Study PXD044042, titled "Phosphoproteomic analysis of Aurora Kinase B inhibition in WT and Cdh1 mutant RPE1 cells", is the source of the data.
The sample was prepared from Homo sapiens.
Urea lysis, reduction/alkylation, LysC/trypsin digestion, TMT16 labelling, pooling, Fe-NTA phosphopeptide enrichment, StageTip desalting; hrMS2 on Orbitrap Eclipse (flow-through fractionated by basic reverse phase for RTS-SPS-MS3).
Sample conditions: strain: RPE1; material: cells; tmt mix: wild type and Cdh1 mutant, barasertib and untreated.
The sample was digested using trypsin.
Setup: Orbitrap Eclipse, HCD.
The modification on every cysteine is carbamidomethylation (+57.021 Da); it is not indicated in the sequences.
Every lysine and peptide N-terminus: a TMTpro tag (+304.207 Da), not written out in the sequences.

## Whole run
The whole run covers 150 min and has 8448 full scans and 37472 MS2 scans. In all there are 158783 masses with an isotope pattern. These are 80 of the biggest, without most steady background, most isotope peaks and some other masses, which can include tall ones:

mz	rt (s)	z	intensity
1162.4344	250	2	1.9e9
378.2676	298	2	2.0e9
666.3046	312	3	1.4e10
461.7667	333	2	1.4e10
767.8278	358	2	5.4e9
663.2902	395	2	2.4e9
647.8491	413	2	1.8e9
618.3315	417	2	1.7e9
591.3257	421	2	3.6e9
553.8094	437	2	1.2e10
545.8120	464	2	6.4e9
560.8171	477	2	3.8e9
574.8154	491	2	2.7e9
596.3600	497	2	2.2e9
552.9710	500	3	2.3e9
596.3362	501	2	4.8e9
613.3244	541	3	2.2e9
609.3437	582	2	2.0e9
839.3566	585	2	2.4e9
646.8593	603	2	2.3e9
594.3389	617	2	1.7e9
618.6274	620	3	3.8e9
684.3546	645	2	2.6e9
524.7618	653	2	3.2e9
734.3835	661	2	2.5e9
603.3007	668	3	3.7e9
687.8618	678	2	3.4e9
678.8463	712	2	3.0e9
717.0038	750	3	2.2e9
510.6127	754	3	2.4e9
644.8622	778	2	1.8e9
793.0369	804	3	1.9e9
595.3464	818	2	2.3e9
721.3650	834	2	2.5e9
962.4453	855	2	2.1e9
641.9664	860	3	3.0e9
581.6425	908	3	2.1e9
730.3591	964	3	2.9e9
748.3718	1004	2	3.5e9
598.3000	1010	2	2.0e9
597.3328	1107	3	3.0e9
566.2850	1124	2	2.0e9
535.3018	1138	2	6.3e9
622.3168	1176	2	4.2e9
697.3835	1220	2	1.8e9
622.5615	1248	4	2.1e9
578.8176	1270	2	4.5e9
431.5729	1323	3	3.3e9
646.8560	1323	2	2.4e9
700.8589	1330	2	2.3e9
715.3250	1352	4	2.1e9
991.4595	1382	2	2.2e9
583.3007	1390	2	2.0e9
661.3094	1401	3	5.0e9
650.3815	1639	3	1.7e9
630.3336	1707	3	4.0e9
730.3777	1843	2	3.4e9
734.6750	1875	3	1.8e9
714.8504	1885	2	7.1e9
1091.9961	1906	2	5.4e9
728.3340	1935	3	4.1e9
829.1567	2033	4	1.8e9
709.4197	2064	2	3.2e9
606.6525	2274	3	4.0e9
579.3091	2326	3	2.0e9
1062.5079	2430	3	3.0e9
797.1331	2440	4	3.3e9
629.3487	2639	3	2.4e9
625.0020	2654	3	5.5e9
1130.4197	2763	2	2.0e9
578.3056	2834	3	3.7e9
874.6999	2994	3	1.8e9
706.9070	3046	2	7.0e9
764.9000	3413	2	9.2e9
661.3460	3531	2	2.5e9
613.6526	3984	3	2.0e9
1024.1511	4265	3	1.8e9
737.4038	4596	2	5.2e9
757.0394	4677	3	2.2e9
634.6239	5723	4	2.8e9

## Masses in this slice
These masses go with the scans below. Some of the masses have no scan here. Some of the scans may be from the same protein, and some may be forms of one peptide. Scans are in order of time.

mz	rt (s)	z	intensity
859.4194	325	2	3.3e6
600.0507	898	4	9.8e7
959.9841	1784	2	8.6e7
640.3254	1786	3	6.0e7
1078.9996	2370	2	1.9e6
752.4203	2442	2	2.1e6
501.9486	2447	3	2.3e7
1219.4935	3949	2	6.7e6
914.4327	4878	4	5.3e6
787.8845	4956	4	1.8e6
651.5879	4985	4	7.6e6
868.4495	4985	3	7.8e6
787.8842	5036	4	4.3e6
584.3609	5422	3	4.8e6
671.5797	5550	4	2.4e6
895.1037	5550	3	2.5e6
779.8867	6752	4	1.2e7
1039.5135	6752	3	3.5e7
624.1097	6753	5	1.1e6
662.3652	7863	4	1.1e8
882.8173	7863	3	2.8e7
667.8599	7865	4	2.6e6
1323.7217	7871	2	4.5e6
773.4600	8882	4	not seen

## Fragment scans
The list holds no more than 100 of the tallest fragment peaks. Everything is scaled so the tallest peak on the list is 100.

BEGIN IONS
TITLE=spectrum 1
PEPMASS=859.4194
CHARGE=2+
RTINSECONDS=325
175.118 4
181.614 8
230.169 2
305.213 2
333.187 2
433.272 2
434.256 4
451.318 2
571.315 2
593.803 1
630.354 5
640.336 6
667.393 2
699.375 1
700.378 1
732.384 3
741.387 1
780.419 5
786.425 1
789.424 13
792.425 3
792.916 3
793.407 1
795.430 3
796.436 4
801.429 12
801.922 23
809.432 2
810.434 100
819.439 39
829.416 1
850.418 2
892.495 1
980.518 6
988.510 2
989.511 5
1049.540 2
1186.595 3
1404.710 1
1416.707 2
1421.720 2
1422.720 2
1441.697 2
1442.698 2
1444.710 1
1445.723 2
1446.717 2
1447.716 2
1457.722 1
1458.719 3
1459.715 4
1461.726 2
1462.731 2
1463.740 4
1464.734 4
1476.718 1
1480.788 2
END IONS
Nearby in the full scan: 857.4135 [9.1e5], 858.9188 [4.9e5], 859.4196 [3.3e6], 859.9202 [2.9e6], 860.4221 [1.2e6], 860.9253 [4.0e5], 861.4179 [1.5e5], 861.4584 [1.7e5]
Explained peaks: 451.318 = y_1; 667.393 = y_3; 796.436 = y_4; 980.518 = y_6; 434.256 = b_1; 571.315 = b_2; 1049.540 = y_7-H3PO4; 1186.595 = y_8-H3PO4; 593.803 = y_8-H3PO4²⁺; 640.336 = b_3-H3PO4; 810.434 = precursor-H3PO4²⁺; 850.418 = precursor-H2O²⁺; 305.213 = whole tag
Peptide call: EHS(+79.97)PSESEK (prob. 0.99)

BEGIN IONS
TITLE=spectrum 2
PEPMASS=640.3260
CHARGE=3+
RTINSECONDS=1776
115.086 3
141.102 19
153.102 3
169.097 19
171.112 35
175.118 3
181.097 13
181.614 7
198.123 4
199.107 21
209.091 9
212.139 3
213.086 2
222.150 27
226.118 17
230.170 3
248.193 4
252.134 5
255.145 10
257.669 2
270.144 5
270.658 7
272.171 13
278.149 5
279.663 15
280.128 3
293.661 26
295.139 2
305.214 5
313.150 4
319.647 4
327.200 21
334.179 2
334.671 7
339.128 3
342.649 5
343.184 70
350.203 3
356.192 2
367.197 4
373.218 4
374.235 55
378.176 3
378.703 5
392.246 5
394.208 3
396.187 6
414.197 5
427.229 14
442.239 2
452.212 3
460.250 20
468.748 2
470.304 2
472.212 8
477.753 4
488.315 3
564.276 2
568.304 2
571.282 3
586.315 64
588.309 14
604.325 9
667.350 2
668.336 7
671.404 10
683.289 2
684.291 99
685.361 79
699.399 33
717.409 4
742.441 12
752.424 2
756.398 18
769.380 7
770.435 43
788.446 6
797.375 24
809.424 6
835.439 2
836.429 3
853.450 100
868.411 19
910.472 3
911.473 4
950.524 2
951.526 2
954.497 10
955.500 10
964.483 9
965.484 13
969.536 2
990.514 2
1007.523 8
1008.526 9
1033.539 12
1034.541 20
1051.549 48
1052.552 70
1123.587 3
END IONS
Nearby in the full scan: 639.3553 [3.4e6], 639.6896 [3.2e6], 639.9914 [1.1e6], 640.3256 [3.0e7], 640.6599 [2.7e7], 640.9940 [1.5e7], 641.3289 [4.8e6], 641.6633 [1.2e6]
Explained peaks: 175.118 = y_1; 272.171 = y_2; 373.218 = y_3; 460.250 = y_4; 588.309 = y_5; 685.361 = y_6; 343.184 = y_6²⁺; 756.398 = y_7; 378.703 = y_7²⁺; 853.450 = y_8; 427.229 = y_8²⁺; 954.497 = y_9; 477.753 = y_9²⁺; 1051.549 = y_10; 472.212 = b_1; 684.291 = b_3; 797.375 = b_4; 868.411 = b_5; 255.145 = y_2-NH3; 356.192 = y_3-NH3; 442.239 = y_4-H2O; 571.282 = y_5-NH3; 667.350 = y_6-H2O; 668.336 = y_6-NH3; 334.179 = y_6-H2O²⁺; 334.671 = y_6-NH3²⁺; 835.439 = y_8-H2O; 836.429 = y_8-NH3; 468.748 = y_9-H2O²⁺; 1033.539 = y_10-H2O; 586.315 = b_3-H3PO4; 699.399 = b_4-H3PO4; 770.435 = b_5-H3PO4; 769.380 = a_4; 141.102 = int. AP-CO; 169.097 = int. AP; 171.112 = int. PT-CO; 181.097 = int. PT-H2O; 198.123 = int. PQ-CO; 199.107 = int. PT; 213.086 = int. PD; 226.118 = int. PQ; 252.134 = int. APT-H2O; 270.144 = int. APT; 295.139 = int. PQS-H2O; 313.150 = int. PQS; 367.197 = int. APTP; 394.208 = int. PAPQ; 414.197 = int. PQST; 305.214 = whole tag; 955.500 = y_9+i
Peptide call: S(+79.97)PDLAPTPAPQSTPR (prob. 0.99)

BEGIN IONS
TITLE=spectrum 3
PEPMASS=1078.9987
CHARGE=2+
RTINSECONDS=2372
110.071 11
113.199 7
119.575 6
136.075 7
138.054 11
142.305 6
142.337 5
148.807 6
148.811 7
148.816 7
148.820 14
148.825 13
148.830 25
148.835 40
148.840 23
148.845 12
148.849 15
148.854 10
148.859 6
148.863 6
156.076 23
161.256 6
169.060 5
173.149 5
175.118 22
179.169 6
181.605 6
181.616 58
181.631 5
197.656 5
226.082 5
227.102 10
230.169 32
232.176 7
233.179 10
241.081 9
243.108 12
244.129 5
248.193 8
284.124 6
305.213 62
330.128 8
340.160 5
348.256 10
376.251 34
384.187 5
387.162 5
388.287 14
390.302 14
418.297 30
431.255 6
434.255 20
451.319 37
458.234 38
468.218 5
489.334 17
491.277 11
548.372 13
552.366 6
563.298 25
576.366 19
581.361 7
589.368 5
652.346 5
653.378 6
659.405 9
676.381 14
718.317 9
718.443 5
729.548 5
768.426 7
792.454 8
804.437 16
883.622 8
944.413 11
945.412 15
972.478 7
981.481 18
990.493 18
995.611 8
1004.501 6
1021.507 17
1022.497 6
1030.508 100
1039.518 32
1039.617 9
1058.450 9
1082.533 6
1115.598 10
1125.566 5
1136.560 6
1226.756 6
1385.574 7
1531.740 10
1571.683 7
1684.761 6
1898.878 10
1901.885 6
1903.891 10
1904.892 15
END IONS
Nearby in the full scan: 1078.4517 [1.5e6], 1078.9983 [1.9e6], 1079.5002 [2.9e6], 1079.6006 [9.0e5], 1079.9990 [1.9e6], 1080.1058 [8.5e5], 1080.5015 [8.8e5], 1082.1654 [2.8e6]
Explained peaks: 175.118 = y_1; 458.234 = y_4; 718.317 = y_6; 944.413 = y_8; 1058.450 = y_9; 376.251 = b_1; 489.334 = b_2; 576.366 = b_3; 384.187 = y_3-NH3; 1115.598 = b_8-H3PO4; 348.256 = a_1; 548.372 = a_3; 305.213 = whole tag
Peptide call: ALSVS(+79.97)QENPEMEGPER (prob. 0.85)

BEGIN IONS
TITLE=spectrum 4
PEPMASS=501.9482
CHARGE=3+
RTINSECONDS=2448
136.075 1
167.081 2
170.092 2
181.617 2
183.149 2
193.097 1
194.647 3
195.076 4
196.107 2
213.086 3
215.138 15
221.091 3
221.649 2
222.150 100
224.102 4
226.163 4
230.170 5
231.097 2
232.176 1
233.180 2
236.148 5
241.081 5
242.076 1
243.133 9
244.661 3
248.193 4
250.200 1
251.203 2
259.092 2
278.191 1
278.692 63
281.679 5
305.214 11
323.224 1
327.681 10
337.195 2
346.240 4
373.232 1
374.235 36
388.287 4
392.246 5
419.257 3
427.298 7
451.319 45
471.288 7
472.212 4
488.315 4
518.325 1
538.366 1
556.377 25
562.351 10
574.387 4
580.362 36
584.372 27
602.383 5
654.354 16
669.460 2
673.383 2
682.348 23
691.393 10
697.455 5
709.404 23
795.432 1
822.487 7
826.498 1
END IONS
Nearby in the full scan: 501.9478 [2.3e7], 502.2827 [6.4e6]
Explained peaks: 451.319 = y_1; 226.163 = y_1²⁺; 580.362 = y_2; 709.404 = y_3; 822.487 = y_4; 472.212 = b_1; 682.348 = b_3; 795.432 = b_4; 562.351 = y_2-H2O; 281.679 = y_2-H2O²⁺; 691.393 = y_3-H2O; 471.288 = b_2-H3PO4; 584.372 = b_3-H3PO4; 697.455 = b_4-H3PO4; 826.498 = b_5-H3PO4; 654.354 = a_3; 305.214 = whole tag
Peptide call: S(+79.97)PILEEK (prob. 0.99)

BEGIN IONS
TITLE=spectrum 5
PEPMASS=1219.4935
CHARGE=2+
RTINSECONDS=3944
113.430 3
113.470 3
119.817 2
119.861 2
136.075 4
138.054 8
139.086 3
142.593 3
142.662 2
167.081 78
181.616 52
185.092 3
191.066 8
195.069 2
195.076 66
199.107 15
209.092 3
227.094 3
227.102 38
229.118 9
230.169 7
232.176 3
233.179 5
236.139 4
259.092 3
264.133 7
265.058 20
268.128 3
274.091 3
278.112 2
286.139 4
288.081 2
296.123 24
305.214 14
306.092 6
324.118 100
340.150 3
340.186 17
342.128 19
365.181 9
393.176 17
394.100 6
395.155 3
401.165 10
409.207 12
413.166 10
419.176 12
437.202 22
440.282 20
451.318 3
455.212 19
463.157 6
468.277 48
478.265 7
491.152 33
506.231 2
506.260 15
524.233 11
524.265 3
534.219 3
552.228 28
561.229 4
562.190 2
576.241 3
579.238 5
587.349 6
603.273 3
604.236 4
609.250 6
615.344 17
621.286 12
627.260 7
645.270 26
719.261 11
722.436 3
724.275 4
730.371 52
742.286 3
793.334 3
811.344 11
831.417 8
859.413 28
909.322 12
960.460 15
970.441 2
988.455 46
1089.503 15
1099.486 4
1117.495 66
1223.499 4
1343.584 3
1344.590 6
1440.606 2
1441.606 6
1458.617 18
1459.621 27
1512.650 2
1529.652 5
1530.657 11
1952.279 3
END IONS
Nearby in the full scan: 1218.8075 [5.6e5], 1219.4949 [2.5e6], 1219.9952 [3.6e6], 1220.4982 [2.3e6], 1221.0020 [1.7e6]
Explained peaks: 191.066 = y_2; 306.092 = y_3; 419.176 = y_4; 645.270 = y_6; 909.322 = y_8; 468.277 = b_1; 615.344 = b_2; 730.371 = b_3; 859.413 = b_4; 988.455 = b_5; 1117.495 = b_6; 1343.584 = b_8; 1458.617 = b_9; 1529.652 = b_10; 288.081 = y_3-H2O; 401.165 = y_4-H2O; 627.260 = y_6-H2O; 811.344 = y_8-H3PO4; 1223.499 = y_12-H3PO4; 970.441 = b_5-H2O; 1099.486 = b_6-H2O; 1440.606 = b_9-H2O; 440.282 = a_1; 587.349 = a_2; 831.417 = a_4; 960.460 = a_5; 1089.503 = a_6; 286.139 = int. LDG; 324.118 = int. PED-H2O; 340.186 = int. PEL; 342.128 = int. PED; 394.100 = int. S(+79.97)PE; 413.166 = int. PEDA; 455.212 = int. PELD; 491.152 = int. PS(+79.97)PE; 604.236 = int. PS(+79.97)PEL; 719.261 = int. PS(+79.97)PELD; 136.075 = Y immonium; 305.214 = whole tag; 1459.621 = b_9+i
Peptide call: YFDEEEPEDAPS(+79.97)PELDGD (prob. 0.99)

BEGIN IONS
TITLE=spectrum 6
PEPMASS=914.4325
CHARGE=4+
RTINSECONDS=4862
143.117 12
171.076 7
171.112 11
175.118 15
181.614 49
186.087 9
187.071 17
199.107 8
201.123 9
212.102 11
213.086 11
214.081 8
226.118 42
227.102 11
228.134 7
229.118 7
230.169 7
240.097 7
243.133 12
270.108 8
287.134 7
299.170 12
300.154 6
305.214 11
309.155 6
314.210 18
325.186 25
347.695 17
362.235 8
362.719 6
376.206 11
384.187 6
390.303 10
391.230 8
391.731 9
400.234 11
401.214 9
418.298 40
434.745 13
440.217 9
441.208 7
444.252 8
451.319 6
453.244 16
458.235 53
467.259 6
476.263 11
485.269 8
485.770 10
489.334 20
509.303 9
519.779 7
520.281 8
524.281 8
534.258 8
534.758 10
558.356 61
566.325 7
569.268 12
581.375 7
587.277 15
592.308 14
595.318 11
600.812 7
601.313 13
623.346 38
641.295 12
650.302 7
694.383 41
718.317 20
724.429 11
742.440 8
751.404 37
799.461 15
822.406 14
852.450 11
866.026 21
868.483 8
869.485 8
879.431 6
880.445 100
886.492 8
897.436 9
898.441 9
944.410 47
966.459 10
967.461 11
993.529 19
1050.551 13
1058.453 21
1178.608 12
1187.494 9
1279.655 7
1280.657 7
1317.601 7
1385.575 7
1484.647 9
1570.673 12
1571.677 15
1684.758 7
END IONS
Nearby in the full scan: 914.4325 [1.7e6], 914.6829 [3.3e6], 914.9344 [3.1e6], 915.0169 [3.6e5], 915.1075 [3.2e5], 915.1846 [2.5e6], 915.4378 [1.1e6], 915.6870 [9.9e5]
Compared with scan 3, this peptide measures about 1497.72 Da heavier. Shared peaks include scan 3's y_1, y_4, y_6, y_8 and y_9.
Explained peaks: 175.118 = y_1; 401.214 = y_3; 458.235 = y_4; 587.277 = y_5; 718.317 = y_6; 944.410 = y_8; 1058.453 = y_9; 1187.494 = y_10; 362.235 = b_1; 509.303 = b_2; 566.325 = b_3; 623.346 = b_4; 694.383 = b_5; 751.404 = b_6; 880.445 = b_7; 993.529 = b_8; 1050.551 = b_9; 1178.608 = b_10; 1279.655 = b_11; 287.134 = y_2-NH3; 384.187 = y_3-NH3; 441.208 = y_4-NH3; 569.268 = y_5-H2O; 1570.673 = y_14-H3PO4; 852.450 = a_7; 186.087 = int. GGA; 299.170 = int. LGQ; 300.154 = int. GEL; 325.186 = int. PQV; 453.244 = int. PQVQ; 524.281 = int. PQVQA; 595.318 = int. PQVQAA; 305.214 = whole tag; 1280.657 = b_11+i; 1571.677 = y_14-H3PO4+i
Peptide call: GFGGAGELGQTPQVQAALS(+79.97)VSQENPEMEGPER (prob. 0.60) or GFGGAGELGQTPQVQAALSVS(+79.97)QENPEMEGPER (prob. 0.35) or GFGGAGELGQT(+79.97)PQVQAALSVSQENPEMEGPER (prob. 0.05)
Positional isomers that this scan does not fully resolve.

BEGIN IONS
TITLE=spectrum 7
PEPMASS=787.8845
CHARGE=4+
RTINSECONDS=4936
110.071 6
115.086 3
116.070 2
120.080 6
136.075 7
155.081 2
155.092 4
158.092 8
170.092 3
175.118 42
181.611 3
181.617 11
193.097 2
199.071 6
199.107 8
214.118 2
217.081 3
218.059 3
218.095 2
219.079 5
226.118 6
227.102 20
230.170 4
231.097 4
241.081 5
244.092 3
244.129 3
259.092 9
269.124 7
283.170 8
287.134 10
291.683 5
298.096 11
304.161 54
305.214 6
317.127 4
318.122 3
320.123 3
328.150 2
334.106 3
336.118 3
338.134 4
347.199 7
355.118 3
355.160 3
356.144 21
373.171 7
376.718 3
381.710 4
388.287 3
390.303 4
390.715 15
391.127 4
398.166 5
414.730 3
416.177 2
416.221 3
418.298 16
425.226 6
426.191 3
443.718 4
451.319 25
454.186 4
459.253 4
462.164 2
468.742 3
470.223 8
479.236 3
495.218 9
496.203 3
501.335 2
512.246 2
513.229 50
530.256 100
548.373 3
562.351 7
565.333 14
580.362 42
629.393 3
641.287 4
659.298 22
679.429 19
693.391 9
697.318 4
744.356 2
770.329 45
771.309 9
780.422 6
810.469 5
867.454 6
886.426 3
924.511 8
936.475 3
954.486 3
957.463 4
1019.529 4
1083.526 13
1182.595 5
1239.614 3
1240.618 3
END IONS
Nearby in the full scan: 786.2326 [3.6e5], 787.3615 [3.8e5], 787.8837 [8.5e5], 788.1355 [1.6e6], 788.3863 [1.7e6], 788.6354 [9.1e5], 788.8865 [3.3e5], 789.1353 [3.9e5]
Explained peaks: 451.319 = y_1; 580.362 = y_2; 679.429 = y_3; 810.469 = y_4; 924.511 = y_5; 418.298 = b_1; 565.333 = b_2; 693.391 = b_3; 780.422 = b_4; 867.454 = b_5; 954.486 = b_6; 1083.526 = b_7; 1182.595 = b_8; 1239.614 = b_9; 562.351 = y_2-H2O; 501.335 = b_2-CH4SO; 629.393 = b_3-CH4SO; 936.475 = b_6-H2O; 1019.529 = b_7-CH4SO; 390.303 = a_1; 244.092 = int. AGD; 320.123 = int. GDF; 334.106 = int. DAM(+15.99); 336.118 = int. GYD; 373.171 = int. SEVG; 391.127 = int. M(+15.99)AGD; 120.080 = F immonium; 136.075 = Y immonium; 305.214 = whole tag; 1240.618 = b_9+i
Peptide call: IM(+15.99)QSSSEVGYDAM(+15.99)AGDFVNMVEK (prob. 0.99)

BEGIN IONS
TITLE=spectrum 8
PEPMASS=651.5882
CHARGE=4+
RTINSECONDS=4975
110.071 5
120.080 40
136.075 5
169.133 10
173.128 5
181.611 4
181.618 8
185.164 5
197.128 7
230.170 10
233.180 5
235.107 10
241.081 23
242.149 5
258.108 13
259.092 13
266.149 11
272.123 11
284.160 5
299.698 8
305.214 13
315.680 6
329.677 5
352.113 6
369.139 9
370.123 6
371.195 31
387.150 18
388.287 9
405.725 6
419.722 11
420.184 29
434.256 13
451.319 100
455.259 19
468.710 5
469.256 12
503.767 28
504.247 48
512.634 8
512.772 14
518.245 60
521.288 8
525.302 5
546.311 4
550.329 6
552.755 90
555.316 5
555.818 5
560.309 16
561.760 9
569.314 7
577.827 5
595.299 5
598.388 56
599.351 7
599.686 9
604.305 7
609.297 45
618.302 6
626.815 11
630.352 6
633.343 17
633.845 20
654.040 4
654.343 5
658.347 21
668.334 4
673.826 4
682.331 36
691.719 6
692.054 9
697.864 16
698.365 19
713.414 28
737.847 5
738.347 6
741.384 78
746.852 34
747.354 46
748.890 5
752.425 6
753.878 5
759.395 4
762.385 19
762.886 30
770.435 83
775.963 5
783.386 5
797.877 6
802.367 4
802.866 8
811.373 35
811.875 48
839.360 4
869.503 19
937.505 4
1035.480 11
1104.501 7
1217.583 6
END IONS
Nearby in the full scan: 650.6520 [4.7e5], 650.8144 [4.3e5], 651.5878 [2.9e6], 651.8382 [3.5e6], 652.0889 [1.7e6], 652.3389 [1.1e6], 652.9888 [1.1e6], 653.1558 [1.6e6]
Explained peaks: 451.319 = y_1; 598.388 = y_2; 299.698 = y_2²⁺; 713.414 = y_3; 770.435 = y_4; 869.503 = y_5; 434.256 = b_1; 521.288 = b_2; 658.347 = b_3; 329.677 = b_3²⁺; 839.360 = b_4; 420.184 = b_4²⁺; 468.710 = b_5²⁺; 1035.480 = b_6; 518.245 = b_6²⁺; 561.760 = b_7²⁺; 618.302 = b_8²⁺; 682.331 = b_9²⁺; 746.852 = b_10²⁺; 811.373 = b_11²⁺; 752.425 = y_4-H2O; 741.384 = b_4-H3PO4; 371.195 = b_4-H3PO4²⁺; 419.722 = b_5-H3PO4²⁺; 937.505 = b_6-H3PO4; 469.256 = b_6-H3PO4²⁺; 1104.501 = b_7-H2O; 512.772 = b_7-H3PO4²⁺; 552.755 = b_7-H2O²⁺; 1217.583 = b_8-H2O; 569.314 = b_8-H3PO4²⁺; 609.297 = b_8-H2O²⁺; 633.343 = b_9-H3PO4²⁺; 697.864 = b_10-H3PO4²⁺; 737.847 = b_10-H2O²⁺; 738.347 = b_10-NH3²⁺; 762.385 = b_11-H3PO4²⁺; 802.367 = b_11-H2O²⁺; 802.866 = b_11-NH3²⁺; 630.352 = a_3; 169.133 = int. PV-CO; 197.128 = int. PV; 241.081 = int. EE-H2O; 242.149 = int. IQ; 258.108 = int. QE; 259.092 = int. EE; 266.149 = int. PVS-H2O; 272.123 = int. VGD; 284.160 = int. PVS; 369.139 = int. QEE-H2O; 387.150 = int. QEE; 525.302 = int. PVSIQ; 654.343 = int. PVSIQE; 110.071 = H immonium; 120.080 = F immonium; 305.214 = whole tag; 633.845 = b_9-H3PO4²⁺+i; 698.365 = b_10-H3PO4²⁺+i; 747.354 = b_10²⁺+i; 762.886 = b_11-H3PO4²⁺+i; 811.875 = b_11²⁺+i
Peptide call: ESHT(+79.97)PVSIQEEIVGDFK (prob. 0.99)

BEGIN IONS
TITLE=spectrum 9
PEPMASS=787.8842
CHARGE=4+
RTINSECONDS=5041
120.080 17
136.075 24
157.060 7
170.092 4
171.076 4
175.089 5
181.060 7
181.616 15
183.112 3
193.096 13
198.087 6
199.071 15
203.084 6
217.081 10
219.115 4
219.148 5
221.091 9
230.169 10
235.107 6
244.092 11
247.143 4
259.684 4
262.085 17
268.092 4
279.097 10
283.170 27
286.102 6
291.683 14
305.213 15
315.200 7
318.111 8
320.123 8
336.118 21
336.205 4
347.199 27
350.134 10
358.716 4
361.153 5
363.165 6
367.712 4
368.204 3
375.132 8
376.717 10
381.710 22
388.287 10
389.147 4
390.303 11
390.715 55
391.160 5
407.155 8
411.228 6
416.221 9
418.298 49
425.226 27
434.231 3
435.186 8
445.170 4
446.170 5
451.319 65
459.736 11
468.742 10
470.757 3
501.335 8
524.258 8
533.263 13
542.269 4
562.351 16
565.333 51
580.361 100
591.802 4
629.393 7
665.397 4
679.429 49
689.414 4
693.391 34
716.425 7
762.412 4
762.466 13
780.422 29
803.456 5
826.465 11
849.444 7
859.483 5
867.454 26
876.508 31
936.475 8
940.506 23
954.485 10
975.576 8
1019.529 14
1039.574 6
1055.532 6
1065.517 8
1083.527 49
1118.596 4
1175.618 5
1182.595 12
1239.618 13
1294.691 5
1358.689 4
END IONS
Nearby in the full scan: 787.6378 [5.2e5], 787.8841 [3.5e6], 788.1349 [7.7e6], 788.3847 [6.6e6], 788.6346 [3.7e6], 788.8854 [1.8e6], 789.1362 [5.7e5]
Same precursor as scan 7, but 2 min later. A modification may sit on another residue here, which would move the fragments between the two sites. Recurring here: that scan's b_5, b_6, b_7, b_8, b_9, y_1, y_2 and y_3.
Explained peaks: 451.319 = y_1; 580.361 = y_2; 679.429 = y_3; 826.465 = y_4; 940.506 = y_5; 470.757 = y_5²⁺; 1039.574 = y_6; 1358.689 = y_9; 418.298 = b_1; 565.333 = b_2; 693.391 = b_3; 780.422 = b_4; 867.454 = b_5; 954.485 = b_6; 1083.527 = b_7; 1182.595 = b_8; 1239.618 = b_9; 562.351 = y_2-H2O; 762.466 = y_4-CH4SO; 876.508 = y_5-CH4SO; 975.576 = y_6-CH4SO; 1294.691 = y_9-CH4SO; 501.335 = b_2-CH4SO; 629.393 = b_3-CH4SO; 716.425 = b_4-CH4SO; 762.412 = b_4-H2O; 803.456 = b_5-CH4SO; 849.444 = b_5-H2O; 936.475 = b_6-H2O; 1019.529 = b_7-CH4SO; 1065.517 = b_7-H2O; 1118.596 = b_8-CH4SO; 1175.618 = b_9-CH4SO; 390.303 = a_1; 665.397 = a_3; 1055.532 = a_7; 175.089 = int. AM-CO; 193.096 = int. GY-CO; 199.071 = int. SE-H2O; 203.084 = int. AM; 217.081 = int. SE; 219.148 = int. FV-CO; 221.091 = int. GY; 244.092 = int. AGD; 247.143 = int. FV; 262.085 = int. NM(+15.99); 279.097 = int. YD; 318.111 = int. DAM; 320.123 = int. GDF; 336.118 = int. GYD; 350.134 = int. YDA; 361.153 = int. VNM(+15.99); 375.132 = int. MAGD; 389.147 = int. DAMA; 391.160 = int. AGDF; 407.155 = int. GYDA; 435.186 = int. VGYD; 120.080 = F immonium; 136.075 = Y immonium; 305.213 = whole tag
Peptide call: IM(+15.99)QSSSEVGYDAMAGDFVNM(+15.99)VEK (prob. 0.99)

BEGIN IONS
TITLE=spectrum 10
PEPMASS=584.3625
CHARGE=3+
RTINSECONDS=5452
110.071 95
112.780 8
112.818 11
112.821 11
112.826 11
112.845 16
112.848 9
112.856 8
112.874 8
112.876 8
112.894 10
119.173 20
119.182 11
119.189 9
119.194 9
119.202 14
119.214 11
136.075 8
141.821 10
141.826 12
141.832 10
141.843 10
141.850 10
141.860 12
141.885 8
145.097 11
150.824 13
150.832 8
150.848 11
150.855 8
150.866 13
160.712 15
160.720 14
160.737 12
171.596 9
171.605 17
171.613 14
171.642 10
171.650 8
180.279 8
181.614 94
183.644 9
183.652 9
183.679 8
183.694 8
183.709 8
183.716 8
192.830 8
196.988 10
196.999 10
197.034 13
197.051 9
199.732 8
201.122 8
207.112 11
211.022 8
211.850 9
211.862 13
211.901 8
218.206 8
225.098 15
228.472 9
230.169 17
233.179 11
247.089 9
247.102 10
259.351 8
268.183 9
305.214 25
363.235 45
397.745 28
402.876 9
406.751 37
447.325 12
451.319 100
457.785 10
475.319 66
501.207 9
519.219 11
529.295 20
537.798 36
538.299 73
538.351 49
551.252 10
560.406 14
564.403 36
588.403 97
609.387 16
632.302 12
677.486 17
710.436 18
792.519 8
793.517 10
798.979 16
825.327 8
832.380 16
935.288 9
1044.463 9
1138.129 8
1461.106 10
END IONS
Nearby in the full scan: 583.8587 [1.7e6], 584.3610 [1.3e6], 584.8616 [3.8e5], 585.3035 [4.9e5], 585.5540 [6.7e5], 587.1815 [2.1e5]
Explained peaks: 451.319 = y_1; 564.403 = y_2; 677.486 = y_3; 792.519 = y_4; 475.319 = b_2; 588.403 = b_3; 363.235 = b_4²⁺; 406.751 = b_5²⁺; 537.798 = b_7²⁺; 397.745 = b_5-H2O²⁺; 447.325 = a_2; 560.406 = a_3; 110.071 = H immonium; 305.214 = whole tag
Peptide call: GLLHSFDLLK (prob. 0.99)

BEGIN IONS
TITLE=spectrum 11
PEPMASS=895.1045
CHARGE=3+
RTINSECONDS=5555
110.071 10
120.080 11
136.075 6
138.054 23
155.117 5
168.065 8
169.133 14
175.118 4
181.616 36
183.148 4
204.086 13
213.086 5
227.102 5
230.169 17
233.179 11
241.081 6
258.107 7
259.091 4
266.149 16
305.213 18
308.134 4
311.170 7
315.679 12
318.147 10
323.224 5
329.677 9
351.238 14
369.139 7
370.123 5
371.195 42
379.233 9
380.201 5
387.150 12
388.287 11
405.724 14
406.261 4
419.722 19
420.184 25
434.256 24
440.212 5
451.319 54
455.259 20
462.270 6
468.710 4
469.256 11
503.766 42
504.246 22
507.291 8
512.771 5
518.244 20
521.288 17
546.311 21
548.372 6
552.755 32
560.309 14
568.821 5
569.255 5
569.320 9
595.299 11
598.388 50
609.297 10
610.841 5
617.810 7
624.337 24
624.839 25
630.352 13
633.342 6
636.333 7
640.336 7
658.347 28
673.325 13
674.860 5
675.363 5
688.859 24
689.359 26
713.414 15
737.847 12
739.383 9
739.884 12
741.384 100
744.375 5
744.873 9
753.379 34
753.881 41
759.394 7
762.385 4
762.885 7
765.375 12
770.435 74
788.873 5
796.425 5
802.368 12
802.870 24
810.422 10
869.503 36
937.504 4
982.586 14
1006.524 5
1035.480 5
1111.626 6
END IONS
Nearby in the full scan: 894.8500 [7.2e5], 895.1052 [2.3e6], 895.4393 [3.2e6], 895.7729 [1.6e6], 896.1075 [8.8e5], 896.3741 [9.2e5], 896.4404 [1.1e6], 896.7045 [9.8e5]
Relative to scan 8, this peptide measures about 79.97 Da heavier. The peaks in common include scan 8's b_5²⁺, b_6, b_6²⁺, y_1, y_2, y_3, y_4 and y_5.
Explained peaks: 451.319 = y_1; 598.388 = y_2; 713.414 = y_3; 770.435 = y_4; 869.503 = y_5; 982.586 = y_6; 1111.626 = y_7; 434.256 = b_1; 521.288 = b_2; 658.347 = b_3; 329.677 = b_3²⁺; 420.184 = b_4²⁺; 468.710 = b_5²⁺; 1035.480 = b_6; 518.244 = b_6²⁺; 640.336 = b_3-H2O; 741.384 = b_4-H3PO4; 371.195 = b_4-H3PO4²⁺; 419.722 = b_5-H3PO4²⁺; 937.504 = b_6-H3PO4; 469.256 = b_6-H3PO4²⁺; 552.755 = b_7-H3PO4²⁺; 609.297 = b_8-H3PO4²⁺; 673.325 = b_9-H3PO4²⁺; 737.847 = b_10-H3PO4²⁺; 802.368 = b_11-H3PO4²⁺; 406.261 = a_1; 630.352 = a_3; 241.081 = int. EE-H2O; 258.107 = int. QE; 259.091 = int. EE; 369.139 = int. QEE-H2O; 387.150 = int. QEE; 110.071 = H immonium; 120.080 = F immonium; 305.213 = whole tag
Peptide call: ESHT(+79.97)PVS(+79.97)IQEEIVGDFK (prob. 0.99)

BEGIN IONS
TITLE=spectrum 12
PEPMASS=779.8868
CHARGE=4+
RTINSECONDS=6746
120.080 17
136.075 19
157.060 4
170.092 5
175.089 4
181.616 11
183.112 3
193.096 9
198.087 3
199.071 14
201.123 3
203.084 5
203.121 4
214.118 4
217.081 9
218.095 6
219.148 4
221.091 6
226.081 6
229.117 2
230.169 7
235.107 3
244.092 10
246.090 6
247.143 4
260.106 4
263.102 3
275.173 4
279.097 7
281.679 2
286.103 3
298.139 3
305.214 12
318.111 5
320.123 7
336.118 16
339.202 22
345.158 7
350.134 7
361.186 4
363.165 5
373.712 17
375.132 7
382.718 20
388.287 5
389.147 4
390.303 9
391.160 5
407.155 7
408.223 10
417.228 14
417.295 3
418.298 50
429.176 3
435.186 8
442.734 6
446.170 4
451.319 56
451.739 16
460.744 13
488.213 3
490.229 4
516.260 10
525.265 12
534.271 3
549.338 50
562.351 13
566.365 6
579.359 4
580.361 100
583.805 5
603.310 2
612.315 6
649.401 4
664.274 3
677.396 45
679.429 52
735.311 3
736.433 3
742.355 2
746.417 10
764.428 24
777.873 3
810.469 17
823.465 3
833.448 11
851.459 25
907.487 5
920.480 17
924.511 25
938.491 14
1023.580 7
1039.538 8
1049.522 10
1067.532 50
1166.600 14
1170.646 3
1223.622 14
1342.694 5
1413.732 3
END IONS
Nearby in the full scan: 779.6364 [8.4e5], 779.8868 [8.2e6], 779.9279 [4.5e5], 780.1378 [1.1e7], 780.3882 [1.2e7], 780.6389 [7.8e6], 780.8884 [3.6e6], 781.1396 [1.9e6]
Against scan 9, the neutral mass is about 31.99 Da lighter. Recurring here: scan 9's b_1, y_1, y_2 and y_3.
Explained peaks: 451.319 = y_1; 580.361 = y_2; 679.429 = y_3; 810.469 = y_4; 924.511 = y_5; 1023.580 = y_6; 1170.646 = y_7; 1342.694 = y_9; 1413.732 = y_10; 418.298 = b_1; 549.338 = b_2; 677.396 = b_3; 764.428 = b_4; 851.459 = b_5; 938.491 = b_6; 1067.532 = b_7; 1166.600 = b_8; 1223.622 = b_9; 562.351 = y_2-H2O; 281.679 = y_2-H2O²⁺; 907.487 = y_5-NH3; 746.417 = b_4-H2O; 833.448 = b_5-H2O; 920.480 = b_6-H2O; 1049.522 = b_7-H2O; 390.303 = a_1; 649.401 = a_3; 736.433 = a_4; 823.465 = a_5; 1039.538 = a_7; 175.089 = int. AM-CO; 193.096 = int. GY-CO; 199.071 = int. SE-H2O; 201.123 = int. EV-CO; 203.084 = int. AM; 214.118 = int. VN; 217.081 = int. SE; 218.095 = int. NM-CO; 219.148 = int. FV-CO; 221.091 = int. GY; 229.117 = int. EV; 235.107 = int. DF-CO; 244.092 = int. AGD; 246.090 = int. NM; 247.143 = int. FV; 260.106 = int. MQ; 263.102 = int. DF; 279.097 = int. YD; 318.111 = int. DAM; 320.123 = int. GDF; 336.118 = int. GYD; 345.158 = int. VNM; 350.134 = int. YDA; 361.186 = int. FVN; 375.132 = int. MAGD; 389.147 = int. DAMA; 391.160 = int. AGDF; 407.155 = int. GYDA; 435.186 = int. VGYD; 120.080 = F immonium; 136.075 = Y immonium; 305.214 = whole tag
Peptide call: IMQSSSEVGYDAMAGDFVNMVEK (prob. 0.99)

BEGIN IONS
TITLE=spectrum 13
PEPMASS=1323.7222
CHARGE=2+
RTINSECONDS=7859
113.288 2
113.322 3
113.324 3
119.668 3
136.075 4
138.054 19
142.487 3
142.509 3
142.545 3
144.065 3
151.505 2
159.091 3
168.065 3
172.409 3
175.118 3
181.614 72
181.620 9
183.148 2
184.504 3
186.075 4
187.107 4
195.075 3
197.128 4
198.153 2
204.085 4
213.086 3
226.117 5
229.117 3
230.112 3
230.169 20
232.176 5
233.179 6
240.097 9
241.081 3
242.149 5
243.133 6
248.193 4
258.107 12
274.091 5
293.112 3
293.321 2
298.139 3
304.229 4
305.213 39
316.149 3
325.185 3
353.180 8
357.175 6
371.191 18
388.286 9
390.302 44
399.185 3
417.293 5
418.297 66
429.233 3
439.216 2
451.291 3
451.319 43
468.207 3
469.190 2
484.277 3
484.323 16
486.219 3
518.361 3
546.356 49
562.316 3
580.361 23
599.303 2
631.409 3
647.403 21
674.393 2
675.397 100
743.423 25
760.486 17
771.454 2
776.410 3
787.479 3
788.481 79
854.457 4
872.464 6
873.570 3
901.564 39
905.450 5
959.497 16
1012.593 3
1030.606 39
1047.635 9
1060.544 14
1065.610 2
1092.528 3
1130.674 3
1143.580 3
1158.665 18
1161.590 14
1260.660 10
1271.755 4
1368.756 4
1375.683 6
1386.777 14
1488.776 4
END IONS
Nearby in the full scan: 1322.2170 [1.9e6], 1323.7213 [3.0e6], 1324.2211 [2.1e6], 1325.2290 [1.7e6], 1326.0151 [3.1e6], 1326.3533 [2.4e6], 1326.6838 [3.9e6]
Explained peaks: 451.319 = y_1; 580.361 = y_2; 743.423 = y_3; 872.464 = y_4; 959.497 = y_5; 1060.544 = y_6; 1161.590 = y_7; 1260.660 = y_8; 1375.683 = y_9; 1488.776 = y_10; 418.297 = b_1; 546.356 = b_2; 675.397 = b_3; 788.481 = b_4; 901.564 = b_5; 1030.606 = b_6; 1158.665 = b_7; 1271.755 = b_8; 1386.777 = b_9; 854.457 = y_4-H2O; 1143.580 = y_7-H2O; 771.454 = b_4-NH3; 1012.593 = b_6-H2O; 1368.756 = b_9-H2O; 390.302 = a_1; 518.361 = a_2; 647.403 = a_3; 760.486 = a_4; 873.570 = a_5; 1130.674 = a_7; 229.117 = int. LD; 230.112 = int. QE-CO; 240.097 = int. QE-H2O; 242.149 = int. QL; 243.133 = int. EI; 258.107 = int. QE; 293.112 = int. EY; 298.139 = int. DVT-H2O; 316.149 = int. DVT; 353.180 = int. QEI-H2O; 357.175 = int. QLD; 371.191 = int. QEI; 429.233 = int. LDVT; 484.277 = int. QEII; 486.219 = int. EQLD; 136.075 = Y immonium; 305.213 = whole tag
Peptide call: IQEIIEQLDVTTSEYEK (prob. 0.99)

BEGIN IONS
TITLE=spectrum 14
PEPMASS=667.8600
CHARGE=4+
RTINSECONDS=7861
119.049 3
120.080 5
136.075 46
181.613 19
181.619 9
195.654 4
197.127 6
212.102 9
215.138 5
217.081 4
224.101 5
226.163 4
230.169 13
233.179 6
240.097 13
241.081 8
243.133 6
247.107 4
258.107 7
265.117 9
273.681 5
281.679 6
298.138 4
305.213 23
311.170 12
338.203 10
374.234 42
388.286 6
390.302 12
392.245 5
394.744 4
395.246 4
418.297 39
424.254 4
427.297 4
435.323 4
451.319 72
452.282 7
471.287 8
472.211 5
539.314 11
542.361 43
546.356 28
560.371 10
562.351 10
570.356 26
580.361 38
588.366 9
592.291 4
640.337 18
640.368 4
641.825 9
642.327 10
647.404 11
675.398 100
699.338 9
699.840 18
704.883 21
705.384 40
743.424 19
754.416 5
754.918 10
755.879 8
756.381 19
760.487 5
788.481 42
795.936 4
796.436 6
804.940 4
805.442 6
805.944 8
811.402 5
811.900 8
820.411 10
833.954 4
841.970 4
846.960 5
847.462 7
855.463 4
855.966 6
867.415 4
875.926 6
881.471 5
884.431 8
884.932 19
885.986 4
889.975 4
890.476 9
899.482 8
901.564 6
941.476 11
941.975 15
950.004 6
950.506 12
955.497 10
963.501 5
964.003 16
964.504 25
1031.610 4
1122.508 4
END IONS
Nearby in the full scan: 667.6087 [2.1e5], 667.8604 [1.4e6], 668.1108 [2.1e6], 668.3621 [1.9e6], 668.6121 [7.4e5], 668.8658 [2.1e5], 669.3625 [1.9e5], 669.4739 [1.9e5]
Explained peaks: -
Peptide call: unidentified

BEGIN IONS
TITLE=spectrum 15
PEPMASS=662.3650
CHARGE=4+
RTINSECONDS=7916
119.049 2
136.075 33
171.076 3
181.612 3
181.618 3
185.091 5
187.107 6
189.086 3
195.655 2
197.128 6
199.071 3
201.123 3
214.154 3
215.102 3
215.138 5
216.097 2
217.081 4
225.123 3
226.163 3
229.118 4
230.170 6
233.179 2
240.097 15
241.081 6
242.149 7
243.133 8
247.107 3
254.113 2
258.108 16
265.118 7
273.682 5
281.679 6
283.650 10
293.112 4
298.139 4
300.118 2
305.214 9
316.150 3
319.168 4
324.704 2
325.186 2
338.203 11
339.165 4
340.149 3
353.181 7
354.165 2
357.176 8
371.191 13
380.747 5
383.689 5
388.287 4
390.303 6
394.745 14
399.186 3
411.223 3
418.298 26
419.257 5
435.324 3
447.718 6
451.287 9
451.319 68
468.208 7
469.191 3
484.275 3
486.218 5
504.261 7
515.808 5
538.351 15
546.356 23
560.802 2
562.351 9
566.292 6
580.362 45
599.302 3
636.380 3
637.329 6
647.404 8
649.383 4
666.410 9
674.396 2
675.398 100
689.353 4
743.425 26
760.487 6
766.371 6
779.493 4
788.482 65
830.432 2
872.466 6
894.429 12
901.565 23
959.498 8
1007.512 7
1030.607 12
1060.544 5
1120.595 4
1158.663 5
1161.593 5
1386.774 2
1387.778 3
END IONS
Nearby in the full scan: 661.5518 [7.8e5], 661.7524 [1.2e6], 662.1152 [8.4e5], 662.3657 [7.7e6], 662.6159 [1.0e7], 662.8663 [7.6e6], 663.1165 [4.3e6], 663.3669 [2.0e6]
The same neutral mass as scan 13, in a different charge state. Shared peaks include scan 13's b_9, y_1, y_2, y_3, y_4, y_5, y_6 and y_7.
Explained peaks: 451.319 = y_1; 226.163 = y_1²⁺; 580.362 = y_2; 743.425 = y_3; 872.466 = y_4; 959.498 = y_5; 1060.544 = y_6; 1161.593 = y_7; 418.298 = b_1; 546.356 = b_2; 675.398 = b_3; 788.482 = b_4; 901.565 = b_5; 1030.607 = b_6; 1158.663 = b_7; 1386.774 = b_9; 562.351 = y_2-H2O; 281.679 = y_2-H2O²⁺; 390.303 = a_1; 647.404 = a_3; 760.487 = a_4; 171.076 = int. TS-H2O; 187.107 = int. DV-CO; 189.086 = int. TS; 199.071 = int. SE-H2O; 201.123 = int. VT; 214.154 = int. QL-CO; 215.102 = int. DV; 215.138 = int. EI-CO; 217.081 = int. SE; 225.123 = int. EI-H2O; 229.118 = int. LD; 240.097 = int. QE-H2O; 242.149 = int. QL; 243.133 = int. EI; 258.108 = int. QE; 265.118 = int. EY-CO; 293.112 = int. EY; 298.139 = int. DVT-H2O; 316.150 = int. DVT; 353.181 = int. QEI-H2O; 357.176 = int. QLD; 371.191 = int. QEI; 484.275 = int. QEII; 486.218 = int. EQLD; 136.075 = Y immonium; 305.214 = whole tag; 1387.778 = b_9+i
Peptide call: IQEIIEQLDVTTSEYEK (prob. 0.99)

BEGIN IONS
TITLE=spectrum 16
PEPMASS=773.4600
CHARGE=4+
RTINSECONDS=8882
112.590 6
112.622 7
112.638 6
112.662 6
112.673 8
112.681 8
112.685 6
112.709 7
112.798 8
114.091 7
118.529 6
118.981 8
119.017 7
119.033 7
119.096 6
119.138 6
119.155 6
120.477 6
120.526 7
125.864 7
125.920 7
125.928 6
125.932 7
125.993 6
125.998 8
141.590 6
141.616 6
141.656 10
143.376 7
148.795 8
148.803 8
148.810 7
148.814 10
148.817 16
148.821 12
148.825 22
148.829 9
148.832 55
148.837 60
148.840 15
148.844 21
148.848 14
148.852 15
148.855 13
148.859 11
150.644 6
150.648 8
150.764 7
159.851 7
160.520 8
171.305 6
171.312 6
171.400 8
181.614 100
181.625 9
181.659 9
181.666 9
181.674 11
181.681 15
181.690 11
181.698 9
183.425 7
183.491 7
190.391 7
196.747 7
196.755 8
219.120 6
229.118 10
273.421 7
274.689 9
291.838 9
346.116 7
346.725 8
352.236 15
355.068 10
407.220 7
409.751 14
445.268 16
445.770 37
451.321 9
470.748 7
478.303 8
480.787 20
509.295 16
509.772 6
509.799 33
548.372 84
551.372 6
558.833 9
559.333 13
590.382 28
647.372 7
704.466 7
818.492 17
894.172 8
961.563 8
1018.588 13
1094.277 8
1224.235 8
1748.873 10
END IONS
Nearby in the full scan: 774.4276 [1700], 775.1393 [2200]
Explained peaks: 451.321 = y_1; 548.372 = y_2; 274.689 = y_2²⁺; 590.382 = b_3; 818.492 = b_5
Peptide call: TALLDAAGVASLLTTAEVVVTEIPK (prob. 0.60)

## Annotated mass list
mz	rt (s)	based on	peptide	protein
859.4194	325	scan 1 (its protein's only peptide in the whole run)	EHS(+79.97)PSESEK	NFX1 (rests on one peptide)
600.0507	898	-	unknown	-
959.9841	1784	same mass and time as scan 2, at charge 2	S(+79.97)PDLAPTPAPQSTPR	EIF2A
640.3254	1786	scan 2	S(+79.97)PDLAPTPAPQSTPR	EIF2A
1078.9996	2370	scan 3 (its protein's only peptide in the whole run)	ALSVS(+79.97)QENPEMEGPER	GOLM1 (rests on one peptide)
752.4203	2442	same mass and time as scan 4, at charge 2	S(+79.97)PILEEK	BPTF
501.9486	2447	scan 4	S(+79.97)PILEEK	BPTF
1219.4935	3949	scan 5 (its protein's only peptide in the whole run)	YFDEEEPEDAPS(+79.97)PELDGD	CCDC97 (rests on one peptide)
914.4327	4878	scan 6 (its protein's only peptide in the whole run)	GFGGAGELGQTPQVQAALS(+79.97)VSQENPEMEGPER (site uncertain)	GOLM1 (rests on one peptide)
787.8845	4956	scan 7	IM(+15.99)QSSSEVGYDAM(+15.99)AGDFVNMVEK	HSPD1
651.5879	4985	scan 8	ESHT(+79.97)PVSIQEEIVGDFK	BPTF
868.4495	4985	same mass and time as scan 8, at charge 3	ESHT(+79.97)PVSIQEEIVGDFK	BPTF
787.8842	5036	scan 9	IM(+15.99)QSSSEVGYDAMAGDFVNM(+15.99)VEK	HSPD1
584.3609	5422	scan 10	GLLHSFDLLK	EIF2A
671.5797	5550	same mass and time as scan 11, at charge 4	ESHT(+79.97)PVS(+79.97)IQEEIVGDFK	BPTF
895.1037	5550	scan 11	ESHT(+79.97)PVS(+79.97)IQEEIVGDFK	BPTF
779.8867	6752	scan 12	IMQSSSEVGYDAMAGDFVNMVEK	HSPD1
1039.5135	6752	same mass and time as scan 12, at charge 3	IMQSSSEVGYDAMAGDFVNMVEK	HSPD1
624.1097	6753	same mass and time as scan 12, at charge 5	IMQSSSEVGYDAMAGDFVNMVEK	HSPD1
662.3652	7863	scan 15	IQEIIEQLDVTTSEYEK	HSPD1
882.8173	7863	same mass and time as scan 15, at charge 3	IQEIIEQLDVTTSEYEK	HSPD1
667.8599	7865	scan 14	unknown	-
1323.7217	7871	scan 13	IQEIIEQLDVTTSEYEK	HSPD1
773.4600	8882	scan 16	TALLDAAGVASLLTTAEVVVTEIPK (uncertain)	HSPD1, if the peptide is right

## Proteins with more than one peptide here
- Scans 2 and 10: 2 peptides of Eukaryotic translation initiation factor 2A (EIF2A, Q9BY44). These scans cover residues 68-77 and 506-520 of its 585 residues.
- Scans 3 and 6: 2 peptides of Golgi membrane protein 1 (GOLM1, Q8NBJ4). These scans cover residues 289-320 of its 401 residues.
- Scans 4, 8 and 11: 2 peptides of Nucleosome-remodeling factor subunit BPTF (BPTF, Q12830). These scans cover residues 216-222 and 736-752 of its 3046 residues.
- Scans 7, 9, 12, 13 and 15: 2 peptides of 60 kDa heat shock protein, mitochondrial (HSPD1, P10809). These scans cover residues 371-387 and 494-516 of its 573 residues. Scan 16 may belong here too.